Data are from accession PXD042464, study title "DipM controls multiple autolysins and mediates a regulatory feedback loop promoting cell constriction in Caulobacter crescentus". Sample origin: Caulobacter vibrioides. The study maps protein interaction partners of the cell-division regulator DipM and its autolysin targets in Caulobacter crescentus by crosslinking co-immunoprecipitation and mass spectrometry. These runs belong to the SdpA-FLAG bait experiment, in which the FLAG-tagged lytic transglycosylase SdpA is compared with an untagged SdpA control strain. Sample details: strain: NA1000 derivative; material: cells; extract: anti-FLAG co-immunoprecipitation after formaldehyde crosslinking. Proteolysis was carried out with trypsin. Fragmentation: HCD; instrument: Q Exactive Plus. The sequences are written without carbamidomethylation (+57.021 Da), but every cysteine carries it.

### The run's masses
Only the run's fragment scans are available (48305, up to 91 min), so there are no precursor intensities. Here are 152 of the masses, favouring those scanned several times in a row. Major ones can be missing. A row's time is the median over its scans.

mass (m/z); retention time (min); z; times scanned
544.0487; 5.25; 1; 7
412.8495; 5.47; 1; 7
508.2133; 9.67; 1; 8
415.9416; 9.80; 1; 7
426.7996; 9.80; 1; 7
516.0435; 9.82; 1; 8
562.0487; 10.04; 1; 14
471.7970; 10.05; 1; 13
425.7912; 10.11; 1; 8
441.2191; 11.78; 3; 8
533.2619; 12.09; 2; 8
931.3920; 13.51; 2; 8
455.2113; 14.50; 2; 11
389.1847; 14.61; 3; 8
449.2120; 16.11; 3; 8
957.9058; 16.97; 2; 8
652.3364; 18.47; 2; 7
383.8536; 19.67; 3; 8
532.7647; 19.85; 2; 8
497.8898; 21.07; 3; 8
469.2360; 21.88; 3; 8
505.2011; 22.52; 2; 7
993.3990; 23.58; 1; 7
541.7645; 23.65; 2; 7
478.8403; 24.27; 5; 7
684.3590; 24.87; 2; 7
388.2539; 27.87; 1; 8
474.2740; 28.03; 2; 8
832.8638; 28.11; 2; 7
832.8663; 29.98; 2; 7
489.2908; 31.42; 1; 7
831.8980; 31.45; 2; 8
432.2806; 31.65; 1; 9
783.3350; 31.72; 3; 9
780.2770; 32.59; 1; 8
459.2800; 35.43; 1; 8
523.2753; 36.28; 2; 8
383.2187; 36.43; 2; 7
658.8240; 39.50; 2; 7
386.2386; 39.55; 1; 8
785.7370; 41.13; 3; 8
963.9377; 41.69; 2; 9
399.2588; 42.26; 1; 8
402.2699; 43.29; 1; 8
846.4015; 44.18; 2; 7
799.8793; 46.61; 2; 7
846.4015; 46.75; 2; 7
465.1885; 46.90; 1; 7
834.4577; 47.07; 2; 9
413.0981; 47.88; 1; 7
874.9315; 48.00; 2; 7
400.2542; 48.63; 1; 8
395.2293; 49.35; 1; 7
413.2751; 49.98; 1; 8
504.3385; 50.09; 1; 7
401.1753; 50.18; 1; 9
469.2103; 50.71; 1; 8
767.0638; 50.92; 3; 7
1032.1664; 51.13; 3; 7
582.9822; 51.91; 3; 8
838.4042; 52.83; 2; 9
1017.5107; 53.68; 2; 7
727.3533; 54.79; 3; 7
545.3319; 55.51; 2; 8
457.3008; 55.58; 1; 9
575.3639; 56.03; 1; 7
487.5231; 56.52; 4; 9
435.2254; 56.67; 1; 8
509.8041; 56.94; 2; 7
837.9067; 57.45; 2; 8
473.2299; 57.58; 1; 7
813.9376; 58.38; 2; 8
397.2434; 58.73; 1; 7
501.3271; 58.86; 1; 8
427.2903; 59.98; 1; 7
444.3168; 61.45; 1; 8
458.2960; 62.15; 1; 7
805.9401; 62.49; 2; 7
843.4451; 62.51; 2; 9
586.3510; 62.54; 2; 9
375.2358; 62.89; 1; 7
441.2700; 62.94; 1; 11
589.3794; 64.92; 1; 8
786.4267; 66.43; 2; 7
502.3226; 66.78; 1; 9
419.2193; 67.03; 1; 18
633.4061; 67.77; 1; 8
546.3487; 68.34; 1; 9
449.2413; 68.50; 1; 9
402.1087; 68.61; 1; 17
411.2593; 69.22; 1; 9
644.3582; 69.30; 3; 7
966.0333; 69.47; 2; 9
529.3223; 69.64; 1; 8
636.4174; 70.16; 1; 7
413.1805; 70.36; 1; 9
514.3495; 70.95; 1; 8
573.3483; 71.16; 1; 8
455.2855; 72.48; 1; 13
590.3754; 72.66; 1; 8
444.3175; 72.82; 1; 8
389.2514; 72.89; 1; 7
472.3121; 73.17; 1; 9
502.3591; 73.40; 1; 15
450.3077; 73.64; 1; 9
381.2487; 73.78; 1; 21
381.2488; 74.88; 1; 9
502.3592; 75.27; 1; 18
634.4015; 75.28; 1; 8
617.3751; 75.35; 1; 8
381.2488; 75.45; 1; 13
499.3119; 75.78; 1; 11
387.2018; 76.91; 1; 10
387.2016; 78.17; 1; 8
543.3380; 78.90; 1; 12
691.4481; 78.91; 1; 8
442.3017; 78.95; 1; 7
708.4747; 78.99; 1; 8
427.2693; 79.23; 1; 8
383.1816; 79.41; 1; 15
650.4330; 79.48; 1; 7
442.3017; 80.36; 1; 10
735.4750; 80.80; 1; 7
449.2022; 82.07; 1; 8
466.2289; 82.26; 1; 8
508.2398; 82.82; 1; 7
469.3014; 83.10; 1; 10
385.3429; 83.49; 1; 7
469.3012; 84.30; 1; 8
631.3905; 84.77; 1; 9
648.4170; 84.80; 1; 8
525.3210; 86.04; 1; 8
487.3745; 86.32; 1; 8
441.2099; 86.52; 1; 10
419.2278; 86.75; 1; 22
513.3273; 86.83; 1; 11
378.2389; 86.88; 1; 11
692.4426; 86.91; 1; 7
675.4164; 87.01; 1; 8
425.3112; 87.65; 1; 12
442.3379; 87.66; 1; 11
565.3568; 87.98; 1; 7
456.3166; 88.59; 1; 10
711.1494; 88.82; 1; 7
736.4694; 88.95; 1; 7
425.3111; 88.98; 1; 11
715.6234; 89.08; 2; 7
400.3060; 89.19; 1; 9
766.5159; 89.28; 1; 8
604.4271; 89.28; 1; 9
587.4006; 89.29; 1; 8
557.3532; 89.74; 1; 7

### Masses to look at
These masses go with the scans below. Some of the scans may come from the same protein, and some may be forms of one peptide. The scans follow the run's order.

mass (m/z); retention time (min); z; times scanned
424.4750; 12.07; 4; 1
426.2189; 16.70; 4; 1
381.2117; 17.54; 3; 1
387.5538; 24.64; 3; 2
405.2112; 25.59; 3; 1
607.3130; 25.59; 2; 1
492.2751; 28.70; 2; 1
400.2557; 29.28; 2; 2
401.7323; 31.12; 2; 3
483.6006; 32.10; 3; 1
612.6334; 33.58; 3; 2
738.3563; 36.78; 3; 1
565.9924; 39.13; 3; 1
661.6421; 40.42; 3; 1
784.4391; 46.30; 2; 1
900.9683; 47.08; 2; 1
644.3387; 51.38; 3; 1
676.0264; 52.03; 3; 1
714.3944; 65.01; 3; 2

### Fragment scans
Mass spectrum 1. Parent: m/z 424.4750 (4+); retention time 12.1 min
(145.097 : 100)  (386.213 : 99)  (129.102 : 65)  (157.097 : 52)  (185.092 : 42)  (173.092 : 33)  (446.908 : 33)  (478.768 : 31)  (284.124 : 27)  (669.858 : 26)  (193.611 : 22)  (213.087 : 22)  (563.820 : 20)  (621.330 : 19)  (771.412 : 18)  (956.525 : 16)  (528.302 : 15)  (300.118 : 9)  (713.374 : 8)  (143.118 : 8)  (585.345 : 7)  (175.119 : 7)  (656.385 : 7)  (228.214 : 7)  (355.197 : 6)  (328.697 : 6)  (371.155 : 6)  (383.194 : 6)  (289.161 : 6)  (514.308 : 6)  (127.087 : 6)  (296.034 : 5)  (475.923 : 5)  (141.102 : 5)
Peptide call: TAPSPDAVGKDAAKPGGR
Reliability: 99%
Labelled peaks:
129.102 → internal VG-CO
145.097 → a2
157.097 → internal VG
173.092 → b2
175.119 → y1
185.092 → internal PS
193.611 → y4++
213.087 → internal PD
284.124 → internal PDA
289.161 → y3
300.118 → internal SPD
328.697 → y7++
371.155 → internal SPDA
383.194 → internal PDAV
386.213 → y4
446.908 → y14+++
475.923 → y15+++
478.768 → y10++
514.308 → y5
528.302 → y11++
563.820 → y12++
585.345 → y6
621.330 → y13++
656.385 → y7
669.858 → y14++
713.374 → y15++
771.412 → y8
956.525 → y10

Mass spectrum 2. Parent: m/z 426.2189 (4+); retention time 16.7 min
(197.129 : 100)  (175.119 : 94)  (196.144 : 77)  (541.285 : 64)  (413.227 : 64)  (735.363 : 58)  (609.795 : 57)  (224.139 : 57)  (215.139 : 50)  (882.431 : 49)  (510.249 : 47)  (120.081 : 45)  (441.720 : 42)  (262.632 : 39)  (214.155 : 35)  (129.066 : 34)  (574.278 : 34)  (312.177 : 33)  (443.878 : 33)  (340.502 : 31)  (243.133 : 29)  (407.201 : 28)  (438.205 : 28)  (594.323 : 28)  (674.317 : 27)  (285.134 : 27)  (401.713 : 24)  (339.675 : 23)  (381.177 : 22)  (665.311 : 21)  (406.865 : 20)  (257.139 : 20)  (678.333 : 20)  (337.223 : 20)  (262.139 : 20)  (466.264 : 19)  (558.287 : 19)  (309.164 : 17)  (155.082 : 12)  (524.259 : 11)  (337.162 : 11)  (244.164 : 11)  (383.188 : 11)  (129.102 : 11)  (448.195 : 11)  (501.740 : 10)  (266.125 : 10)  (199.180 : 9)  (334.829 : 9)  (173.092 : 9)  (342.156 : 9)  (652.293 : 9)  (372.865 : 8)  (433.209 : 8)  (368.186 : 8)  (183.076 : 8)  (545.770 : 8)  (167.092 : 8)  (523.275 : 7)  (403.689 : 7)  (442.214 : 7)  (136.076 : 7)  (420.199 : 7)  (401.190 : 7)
Peptide call: QLLEAGAHFGHQTHR
Reliability: 99%
Labelled peaks:
120.081 → Imm-F
129.066 → internal AG
175.119 → y1
214.155 → a2
215.139 → internal LE-CO
224.139 → b2-H2O
243.133 → internal LE
257.139 → internal HF-CO
262.139 → y4-H2O++
262.632 → y4-NH3++
266.125 → internal HQ
285.134 → internal HF
312.177 → y2
337.162 → internal AGAH
337.223 → b3-H2O
339.675 → y5++
340.502 → y8+++
342.156 → internal HFG
368.186 → y6++
383.188 → y10+++
401.713 → b8-H2O++
406.865 → y11+++
407.201 → y11+++ isotope
413.227 → y3
433.209 → y7-NH3++
441.720 → y7++
466.264 → b4-H2O
501.740 → y8-NH3++
510.249 → y8++
523.275 → y4-H2O
524.259 → y4-NH3
541.285 → y4
545.770 → y9++
574.278 → y10++
594.323 → b6-H2O
609.795 → y11++
665.311 → y12-H2O++
674.317 → y12++
735.363 → y6
882.431 → y7

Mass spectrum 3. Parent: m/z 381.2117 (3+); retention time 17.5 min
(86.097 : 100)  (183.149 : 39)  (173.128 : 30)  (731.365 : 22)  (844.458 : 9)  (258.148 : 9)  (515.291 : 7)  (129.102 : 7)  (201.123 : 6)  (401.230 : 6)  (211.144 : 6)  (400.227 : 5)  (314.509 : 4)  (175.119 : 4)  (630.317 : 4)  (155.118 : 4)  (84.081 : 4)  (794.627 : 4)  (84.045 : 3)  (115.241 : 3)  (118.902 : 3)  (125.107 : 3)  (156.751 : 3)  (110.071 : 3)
Peptide call: LSPLTDDRPK
Reliability: 99%
Labelled peaks:
84.081 → Imm-K-NH3
86.097 → Imm-L/I
129.102 → y1-H2O
173.128 → a2
183.149 → internal PL-CO
201.123 → b2
211.144 → internal PL
258.148 → y4++
515.291 → y4
630.317 → y5
731.365 → y6
844.458 → y7

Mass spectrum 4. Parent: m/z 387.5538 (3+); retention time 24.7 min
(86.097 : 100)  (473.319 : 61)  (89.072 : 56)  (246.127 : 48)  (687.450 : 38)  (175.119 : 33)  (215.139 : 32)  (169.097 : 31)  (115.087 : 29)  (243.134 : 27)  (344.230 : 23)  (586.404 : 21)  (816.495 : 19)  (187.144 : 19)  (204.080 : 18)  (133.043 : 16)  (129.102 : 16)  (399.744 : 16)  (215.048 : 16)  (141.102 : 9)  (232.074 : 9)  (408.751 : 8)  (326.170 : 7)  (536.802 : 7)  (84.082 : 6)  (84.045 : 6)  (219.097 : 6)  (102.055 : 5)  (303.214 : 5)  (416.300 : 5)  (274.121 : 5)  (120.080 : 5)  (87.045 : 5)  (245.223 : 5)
Peptide call: ACLETIGLKR
Reliability: 99%
Labelled peaks:
84.045 → Imm-E-H2O
84.082 → Imm-K-NH3
86.097 → Imm-L/I
102.055 → Imm-E
133.043 → Imm-C(cam)
175.119 → y1
187.144 → internal TI-CO
204.080 → a2
215.139 → internal TI
232.074 → b2
243.134 → internal LE
246.127 → internal CL-CO
274.121 → internal CL
303.214 → y2
344.230 → y6++
399.744 → y7-H2O++
408.751 → y7++
416.300 → y3
473.319 → y4
586.404 → y5
687.450 → y6
816.495 → y7

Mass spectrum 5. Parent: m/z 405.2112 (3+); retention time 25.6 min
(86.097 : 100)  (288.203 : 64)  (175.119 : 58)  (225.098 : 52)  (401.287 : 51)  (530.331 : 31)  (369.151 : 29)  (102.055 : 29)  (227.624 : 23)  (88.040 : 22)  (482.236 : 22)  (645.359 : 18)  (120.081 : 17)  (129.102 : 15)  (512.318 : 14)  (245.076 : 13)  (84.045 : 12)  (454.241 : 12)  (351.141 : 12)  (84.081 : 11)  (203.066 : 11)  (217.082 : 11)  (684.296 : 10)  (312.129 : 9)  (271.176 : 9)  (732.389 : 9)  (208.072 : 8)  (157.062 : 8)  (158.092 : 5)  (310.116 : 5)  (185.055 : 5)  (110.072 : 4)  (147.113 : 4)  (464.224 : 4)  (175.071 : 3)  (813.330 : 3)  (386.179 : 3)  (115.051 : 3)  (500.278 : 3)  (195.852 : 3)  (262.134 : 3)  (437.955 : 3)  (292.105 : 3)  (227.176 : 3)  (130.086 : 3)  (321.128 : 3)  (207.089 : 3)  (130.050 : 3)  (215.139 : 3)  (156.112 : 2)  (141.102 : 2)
Peptide call: SHSGISDELLR
Reliability: 99%
Labelled peaks:
84.045 → Imm-E-H2O
86.097 → Imm-L/I
88.040 → Imm-D
102.055 → Imm-E
110.072 → Imm-H
158.092 → y1-NH3
175.071 → internal SD-CO
175.119 → y1
185.055 → internal SD-H2O
203.066 → internal SD
207.089 → b2-H2O
217.082 → internal DE-CO
225.098 → b2
227.176 → internal LL
245.076 → internal DE
271.176 → y2-NH3
288.203 → y2
312.129 → b3
351.141 → b4-H2O
369.151 → b4
401.287 → y3
454.241 → a5
464.224 → b5-H2O
482.236 → b5
512.318 → y4-H2O
530.331 → y4
645.359 → y5
684.296 → b7
732.389 → y6
813.330 → b8

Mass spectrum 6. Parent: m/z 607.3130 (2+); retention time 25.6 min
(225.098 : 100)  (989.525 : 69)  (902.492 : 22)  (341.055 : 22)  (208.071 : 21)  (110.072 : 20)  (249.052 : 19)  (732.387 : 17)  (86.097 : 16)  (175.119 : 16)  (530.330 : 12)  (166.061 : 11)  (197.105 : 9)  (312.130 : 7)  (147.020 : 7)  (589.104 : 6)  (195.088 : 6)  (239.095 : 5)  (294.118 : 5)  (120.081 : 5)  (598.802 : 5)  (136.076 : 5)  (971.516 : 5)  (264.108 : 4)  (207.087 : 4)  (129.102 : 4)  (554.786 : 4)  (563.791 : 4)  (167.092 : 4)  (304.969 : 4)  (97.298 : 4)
Same neutral mass as scan 5, in a different charge state and at about the same time. Recurring here: scan 5's b2, b3, y1, y4 and y6.
Peptide call: SHSGISDELLR
Reliability: 99%
Labelled peaks:
86.097 → Imm-L/I
110.072 → Imm-H
175.119 → y1
197.105 → a2
207.087 → b2-H2O
225.098 → b2
294.118 → b3-H2O
312.130 → b3
530.330 → y4
554.786 → y10-H2O++
563.791 → y10++
598.802 → precursor-NH3++
732.387 → y6
902.492 → y8
971.516 → y9-H2O
989.525 → y9

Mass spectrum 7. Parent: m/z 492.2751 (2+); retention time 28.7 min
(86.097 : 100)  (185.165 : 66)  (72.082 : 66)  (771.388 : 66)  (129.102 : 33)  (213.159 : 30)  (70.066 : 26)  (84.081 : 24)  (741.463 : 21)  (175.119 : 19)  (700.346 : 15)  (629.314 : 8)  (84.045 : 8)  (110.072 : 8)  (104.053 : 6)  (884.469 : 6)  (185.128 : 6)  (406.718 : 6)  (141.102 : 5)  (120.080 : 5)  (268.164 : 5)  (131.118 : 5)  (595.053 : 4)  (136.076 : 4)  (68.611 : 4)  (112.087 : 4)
Peptide call: VLAANGPWR
Reliability: 99%
Labelled peaks:
70.066 → Imm-P
72.082 → Imm-V
86.097 → Imm-L/I
112.087 → Imm-R-NH3
175.119 → y1
185.128 → internal LA
185.165 → a2
213.159 → b2
629.314 → y5
700.346 → y6
771.388 → y7
884.469 → y8

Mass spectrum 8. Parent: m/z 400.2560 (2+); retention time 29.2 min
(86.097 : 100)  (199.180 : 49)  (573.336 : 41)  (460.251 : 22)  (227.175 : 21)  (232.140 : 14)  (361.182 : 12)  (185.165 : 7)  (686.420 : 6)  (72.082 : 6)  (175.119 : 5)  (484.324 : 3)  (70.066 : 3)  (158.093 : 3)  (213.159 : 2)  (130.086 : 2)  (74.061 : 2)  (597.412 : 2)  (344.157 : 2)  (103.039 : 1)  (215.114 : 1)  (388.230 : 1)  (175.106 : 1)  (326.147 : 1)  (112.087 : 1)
Peptide call: LLIVEGR
Reliability: 99%
Labelled peaks:
72.082 → Imm-V
86.097 → Imm-L/I
112.087 → Imm-R-NH3
158.093 → y1-NH3
175.119 → y1
185.165 → internal IV-CO
199.180 → a2
213.159 → internal IV
215.114 → y2-NH3
227.175 → b2
232.140 → y2
344.157 → y3-NH3
361.182 → y3
460.251 → y4
573.336 → y5
686.420 → y6

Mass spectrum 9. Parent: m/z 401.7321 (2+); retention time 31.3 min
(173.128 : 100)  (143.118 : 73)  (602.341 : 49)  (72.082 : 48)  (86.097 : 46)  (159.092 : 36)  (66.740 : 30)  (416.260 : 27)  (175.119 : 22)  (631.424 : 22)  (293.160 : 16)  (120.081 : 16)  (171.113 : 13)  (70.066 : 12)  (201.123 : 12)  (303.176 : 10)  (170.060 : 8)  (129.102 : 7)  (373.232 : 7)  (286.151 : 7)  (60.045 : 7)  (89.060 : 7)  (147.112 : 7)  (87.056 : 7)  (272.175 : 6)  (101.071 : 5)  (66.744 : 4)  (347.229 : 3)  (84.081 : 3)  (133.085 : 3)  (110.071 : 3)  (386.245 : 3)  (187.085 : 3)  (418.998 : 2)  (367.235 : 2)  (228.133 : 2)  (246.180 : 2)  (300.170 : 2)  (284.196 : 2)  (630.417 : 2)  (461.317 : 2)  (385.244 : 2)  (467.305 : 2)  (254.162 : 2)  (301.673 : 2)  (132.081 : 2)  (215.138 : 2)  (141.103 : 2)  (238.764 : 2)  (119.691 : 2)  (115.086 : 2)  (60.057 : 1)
Peptide call: unidentified

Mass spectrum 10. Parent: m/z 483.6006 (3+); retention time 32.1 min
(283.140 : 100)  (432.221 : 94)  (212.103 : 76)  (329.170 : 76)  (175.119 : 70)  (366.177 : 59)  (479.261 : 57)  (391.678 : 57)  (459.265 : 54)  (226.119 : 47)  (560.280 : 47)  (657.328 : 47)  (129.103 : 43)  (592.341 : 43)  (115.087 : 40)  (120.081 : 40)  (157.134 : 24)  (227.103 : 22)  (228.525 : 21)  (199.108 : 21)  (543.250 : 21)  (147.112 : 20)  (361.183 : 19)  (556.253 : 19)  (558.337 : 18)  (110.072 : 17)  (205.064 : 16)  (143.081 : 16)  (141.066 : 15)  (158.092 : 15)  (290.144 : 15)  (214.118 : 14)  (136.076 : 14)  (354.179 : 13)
Peptide call: IDHLLLSPQAADR
Reliability: 99%
Labelled peaks:
110.072 → Imm-H
115.087 → internal AA-CO
143.081 → internal AA
158.092 → y1-NH3
175.119 → y1
226.119 → internal PQ
290.144 → y2
329.170 → y6++
361.183 → y3
366.177 → b3
432.221 → y4
479.261 → b4
543.250 → y5-NH3
560.280 → y5
592.341 → b5
657.328 → y6

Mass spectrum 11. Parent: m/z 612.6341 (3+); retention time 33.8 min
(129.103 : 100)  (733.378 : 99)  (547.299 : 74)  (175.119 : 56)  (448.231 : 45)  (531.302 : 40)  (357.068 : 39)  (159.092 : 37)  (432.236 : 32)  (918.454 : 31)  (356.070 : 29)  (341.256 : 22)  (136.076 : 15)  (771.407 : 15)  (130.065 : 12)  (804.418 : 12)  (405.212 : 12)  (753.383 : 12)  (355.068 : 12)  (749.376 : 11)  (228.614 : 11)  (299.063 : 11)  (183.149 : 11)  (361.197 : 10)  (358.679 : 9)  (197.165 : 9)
Peptide call: not identified

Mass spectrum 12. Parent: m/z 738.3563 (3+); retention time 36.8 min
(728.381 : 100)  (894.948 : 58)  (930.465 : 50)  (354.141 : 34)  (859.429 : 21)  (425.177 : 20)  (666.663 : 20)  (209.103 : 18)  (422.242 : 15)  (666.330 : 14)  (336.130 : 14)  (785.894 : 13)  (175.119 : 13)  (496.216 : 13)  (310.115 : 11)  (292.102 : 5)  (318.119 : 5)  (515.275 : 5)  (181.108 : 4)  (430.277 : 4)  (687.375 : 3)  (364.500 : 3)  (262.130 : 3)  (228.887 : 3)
Peptide call: DTHAAFDPVTEADRGAEAAIR
Reliability: 99%
Labelled peaks:
175.119 → y1
181.108 → internal HA-CO
209.103 → internal HA
336.130 → b3-H2O
354.141 → b3
422.242 → y8++
425.177 → b4
430.277 → y4
496.216 → b5
515.275 → y10++
666.330 → y19+++
666.663 → y19+++ isotope
687.375 → y7
728.381 → y14++
785.894 → y15++
859.429 → y16++
894.948 → y17++
930.465 → y18++

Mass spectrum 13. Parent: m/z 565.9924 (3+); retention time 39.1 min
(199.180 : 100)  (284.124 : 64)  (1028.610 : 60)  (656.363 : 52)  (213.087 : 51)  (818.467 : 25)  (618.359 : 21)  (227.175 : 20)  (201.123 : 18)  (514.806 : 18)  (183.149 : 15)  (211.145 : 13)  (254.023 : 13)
Peptide call: LLSAPDAPITVTVDRK
Reliability: 90%
Labelled peaks:
183.149 → internal PI-CO
199.180 → a2
201.123 → internal LS
211.145 → internal PI
213.087 → internal PD
227.175 → b2
284.124 → internal APD
514.806 → y9++
618.359 → y5
656.363 → y12++
818.467 → y7
1028.610 → y9

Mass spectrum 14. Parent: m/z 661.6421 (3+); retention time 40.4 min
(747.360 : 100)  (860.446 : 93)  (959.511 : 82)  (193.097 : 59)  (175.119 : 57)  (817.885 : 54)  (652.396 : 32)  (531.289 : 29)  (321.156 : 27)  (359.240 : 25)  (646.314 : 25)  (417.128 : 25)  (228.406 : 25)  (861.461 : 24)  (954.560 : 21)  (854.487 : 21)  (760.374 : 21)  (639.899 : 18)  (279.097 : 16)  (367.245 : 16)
Peptide call: AGGYDADDMKVLTDGDALR
Reliability: 99%
Labelled peaks:
175.119 → y1
279.097 → internal YD
359.240 → y3
417.128 → internal DADD
531.289 → y5
646.314 → y6
747.360 → y7
760.374 → y14++
817.885 → y15++
860.446 → y8
959.511 → y9

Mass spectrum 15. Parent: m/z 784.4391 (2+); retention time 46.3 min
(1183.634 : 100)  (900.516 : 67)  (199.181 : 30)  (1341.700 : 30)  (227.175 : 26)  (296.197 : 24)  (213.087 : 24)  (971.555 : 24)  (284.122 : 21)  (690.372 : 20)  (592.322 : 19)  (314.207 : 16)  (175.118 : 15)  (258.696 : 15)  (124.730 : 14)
Relative to scan 13, the neutral mass is about 128.09 Da lighter. Shared peaks include that scan's b2. Shifted by that mass, divided by the ion's charge: that scan's y7 to 690.372 (y6 here), y9 to 900.516 (y8 here), y12++ to 592.322 (y11++ here).
Peptide call: LLSAPDAPITVTVDR
Reliability: 99%
Labelled peaks:
175.118 → y1
199.181 → a2
213.087 → internal PD
227.175 → b2
284.122 → internal APD
296.197 → b3-H2O
314.207 → b3
592.322 → y11++
690.372 → y6
900.516 → y8
971.555 → y9
1183.634 → y11
1341.700 → y13

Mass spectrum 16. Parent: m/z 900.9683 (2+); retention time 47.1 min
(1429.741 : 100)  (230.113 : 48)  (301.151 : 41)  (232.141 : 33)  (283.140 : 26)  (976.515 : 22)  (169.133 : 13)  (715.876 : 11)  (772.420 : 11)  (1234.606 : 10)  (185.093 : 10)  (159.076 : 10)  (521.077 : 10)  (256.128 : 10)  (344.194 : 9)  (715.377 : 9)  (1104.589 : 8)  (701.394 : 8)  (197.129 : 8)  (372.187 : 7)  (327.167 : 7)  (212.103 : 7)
Peptide call: SAAAAPVEQGFAIQLDGR
Reliability: 99%
Labelled peaks:
159.076 → b2
169.133 → internal PV-CO
197.129 → internal PV
212.103 → b3-H2O
230.113 → b3
232.141 → y2
283.140 → b4-H2O
301.151 → b4
344.194 → a5
372.187 → b5
701.394 → y6
715.377 → y13++
715.876 → y13++ isotope
772.420 → y7
976.515 → y9
1104.589 → y10
1429.741 → y13

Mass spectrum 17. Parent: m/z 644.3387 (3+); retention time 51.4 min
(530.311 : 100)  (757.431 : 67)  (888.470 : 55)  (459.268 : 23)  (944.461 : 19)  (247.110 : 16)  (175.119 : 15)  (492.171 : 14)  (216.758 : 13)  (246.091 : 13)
Peptide call: ADKSQLETAVMNLAVNAR
Reliability: 90%
Labelled peaks:
175.119 → y1
246.091 → internal MN
459.268 → y4
530.311 → y5
757.431 → y7
888.470 → y8
944.461 → b9

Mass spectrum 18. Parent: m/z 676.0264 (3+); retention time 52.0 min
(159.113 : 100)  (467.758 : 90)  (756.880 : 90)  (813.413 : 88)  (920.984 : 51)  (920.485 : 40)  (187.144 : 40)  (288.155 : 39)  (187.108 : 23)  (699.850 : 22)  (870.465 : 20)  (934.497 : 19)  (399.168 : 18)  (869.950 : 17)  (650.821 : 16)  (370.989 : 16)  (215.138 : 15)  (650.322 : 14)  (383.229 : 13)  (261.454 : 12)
Peptide call: SVTLLNVSYDPTRELYR
Reliability: 90%
Labelled peaks:
159.113 → a2
187.108 → b2
187.144 → internal TL-CO
215.138 → internal TL
288.155 → b3
383.229 → b4-H2O
467.758 → y7++
650.322 → y10++
650.821 → y10++ isotope
699.850 → y11++
756.880 → y12++
813.413 → y13++
869.950 → y14++
920.485 → y15++
920.984 → y15++ isotope
934.497 → y7

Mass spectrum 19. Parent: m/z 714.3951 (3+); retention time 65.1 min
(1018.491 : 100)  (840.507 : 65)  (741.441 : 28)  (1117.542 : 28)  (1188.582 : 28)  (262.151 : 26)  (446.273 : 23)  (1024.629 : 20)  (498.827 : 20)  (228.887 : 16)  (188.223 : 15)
Peptide call: RLPIGFGVLAVDEEAQALSR
Reliability: 90%
Labelled peaks:
262.151 → y2
446.273 → y4
741.441 → b7
840.507 → b8
1024.629 → b10
1117.542 → y10
1188.582 → y11

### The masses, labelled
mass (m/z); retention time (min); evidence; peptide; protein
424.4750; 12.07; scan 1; TAPSPDAVGKDAAKPGGR; Uncharacterized protein (A0A0H3IWJ9)
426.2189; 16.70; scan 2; QLLEAGAHFGHQTHR; rpsB
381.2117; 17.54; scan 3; LSPLTDDRPK; Nucleotidyltransferase family protein (A0A0H3C7D9)
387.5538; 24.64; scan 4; ACLETIGLKR; ribH2
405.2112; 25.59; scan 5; SHSGISDELLR; ribH2
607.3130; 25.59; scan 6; SHSGISDELLR; ribH2
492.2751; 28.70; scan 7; VLAANGPWR; cckA
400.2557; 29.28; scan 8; LLIVEGR; ribH2
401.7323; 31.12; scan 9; unlabelled; -
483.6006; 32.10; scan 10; IDHLLLSPQAADR; Exodeoxyribonuclease III (A0A0H3C856)
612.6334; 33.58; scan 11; unlabelled; -
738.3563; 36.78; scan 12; DTHAAFDPVTEADRGAEAAIR; Histidinol-phosphatase (A0A0H3CA67)
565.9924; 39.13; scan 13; LLSAPDAPITVTVDRK; Nucleotidyltransferase family protein (A0A0H3C7D9)
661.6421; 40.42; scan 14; AGGYDADDMKVLTDGDALR; Nucleotidyltransferase family protein (A0A0H3C7D9)
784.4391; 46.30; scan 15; LLSAPDAPITVTVDR; Nucleotidyltransferase family protein (A0A0H3C7D9)
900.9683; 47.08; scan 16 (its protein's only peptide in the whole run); SAAAAPVEQGFAIQLDGR; ATP12 family chaperone protein (A0A0H3C829) (rests on one peptide)
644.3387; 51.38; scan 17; ADKSQLETAVMNLAVNAR; cckA
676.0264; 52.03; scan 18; SVTLLNVSYDPTRELYR; ABC-type sulfate transport system, periplasmic component (A0A0H3C475)
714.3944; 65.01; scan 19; RLPIGFGVLAVDEEAQALSR; ribH2

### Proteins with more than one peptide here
- Scans 3, 13, 14 and 15: 4 peptides of Nucleotidyltransferase family protein (CCNA_01210, A0A0H3C7D9). These scans cover residues 17-26 and 123-157 of its 253 residues.
- Scans 4, 5, 6, 8 and 19: 4 peptides of 6,7-dimethyl-8-ribityllumazine synthase 2 (ribH2, Q9A8J4). These scans cover residues 8-25, 104-123 and 138-147 of its 154 residues.
- Scans 7 and 17: 2 peptides of histidine kinase (cckA, A0A0H3C8Q4). These scans cover residues 102-110 and 419-436 of its 691 residues.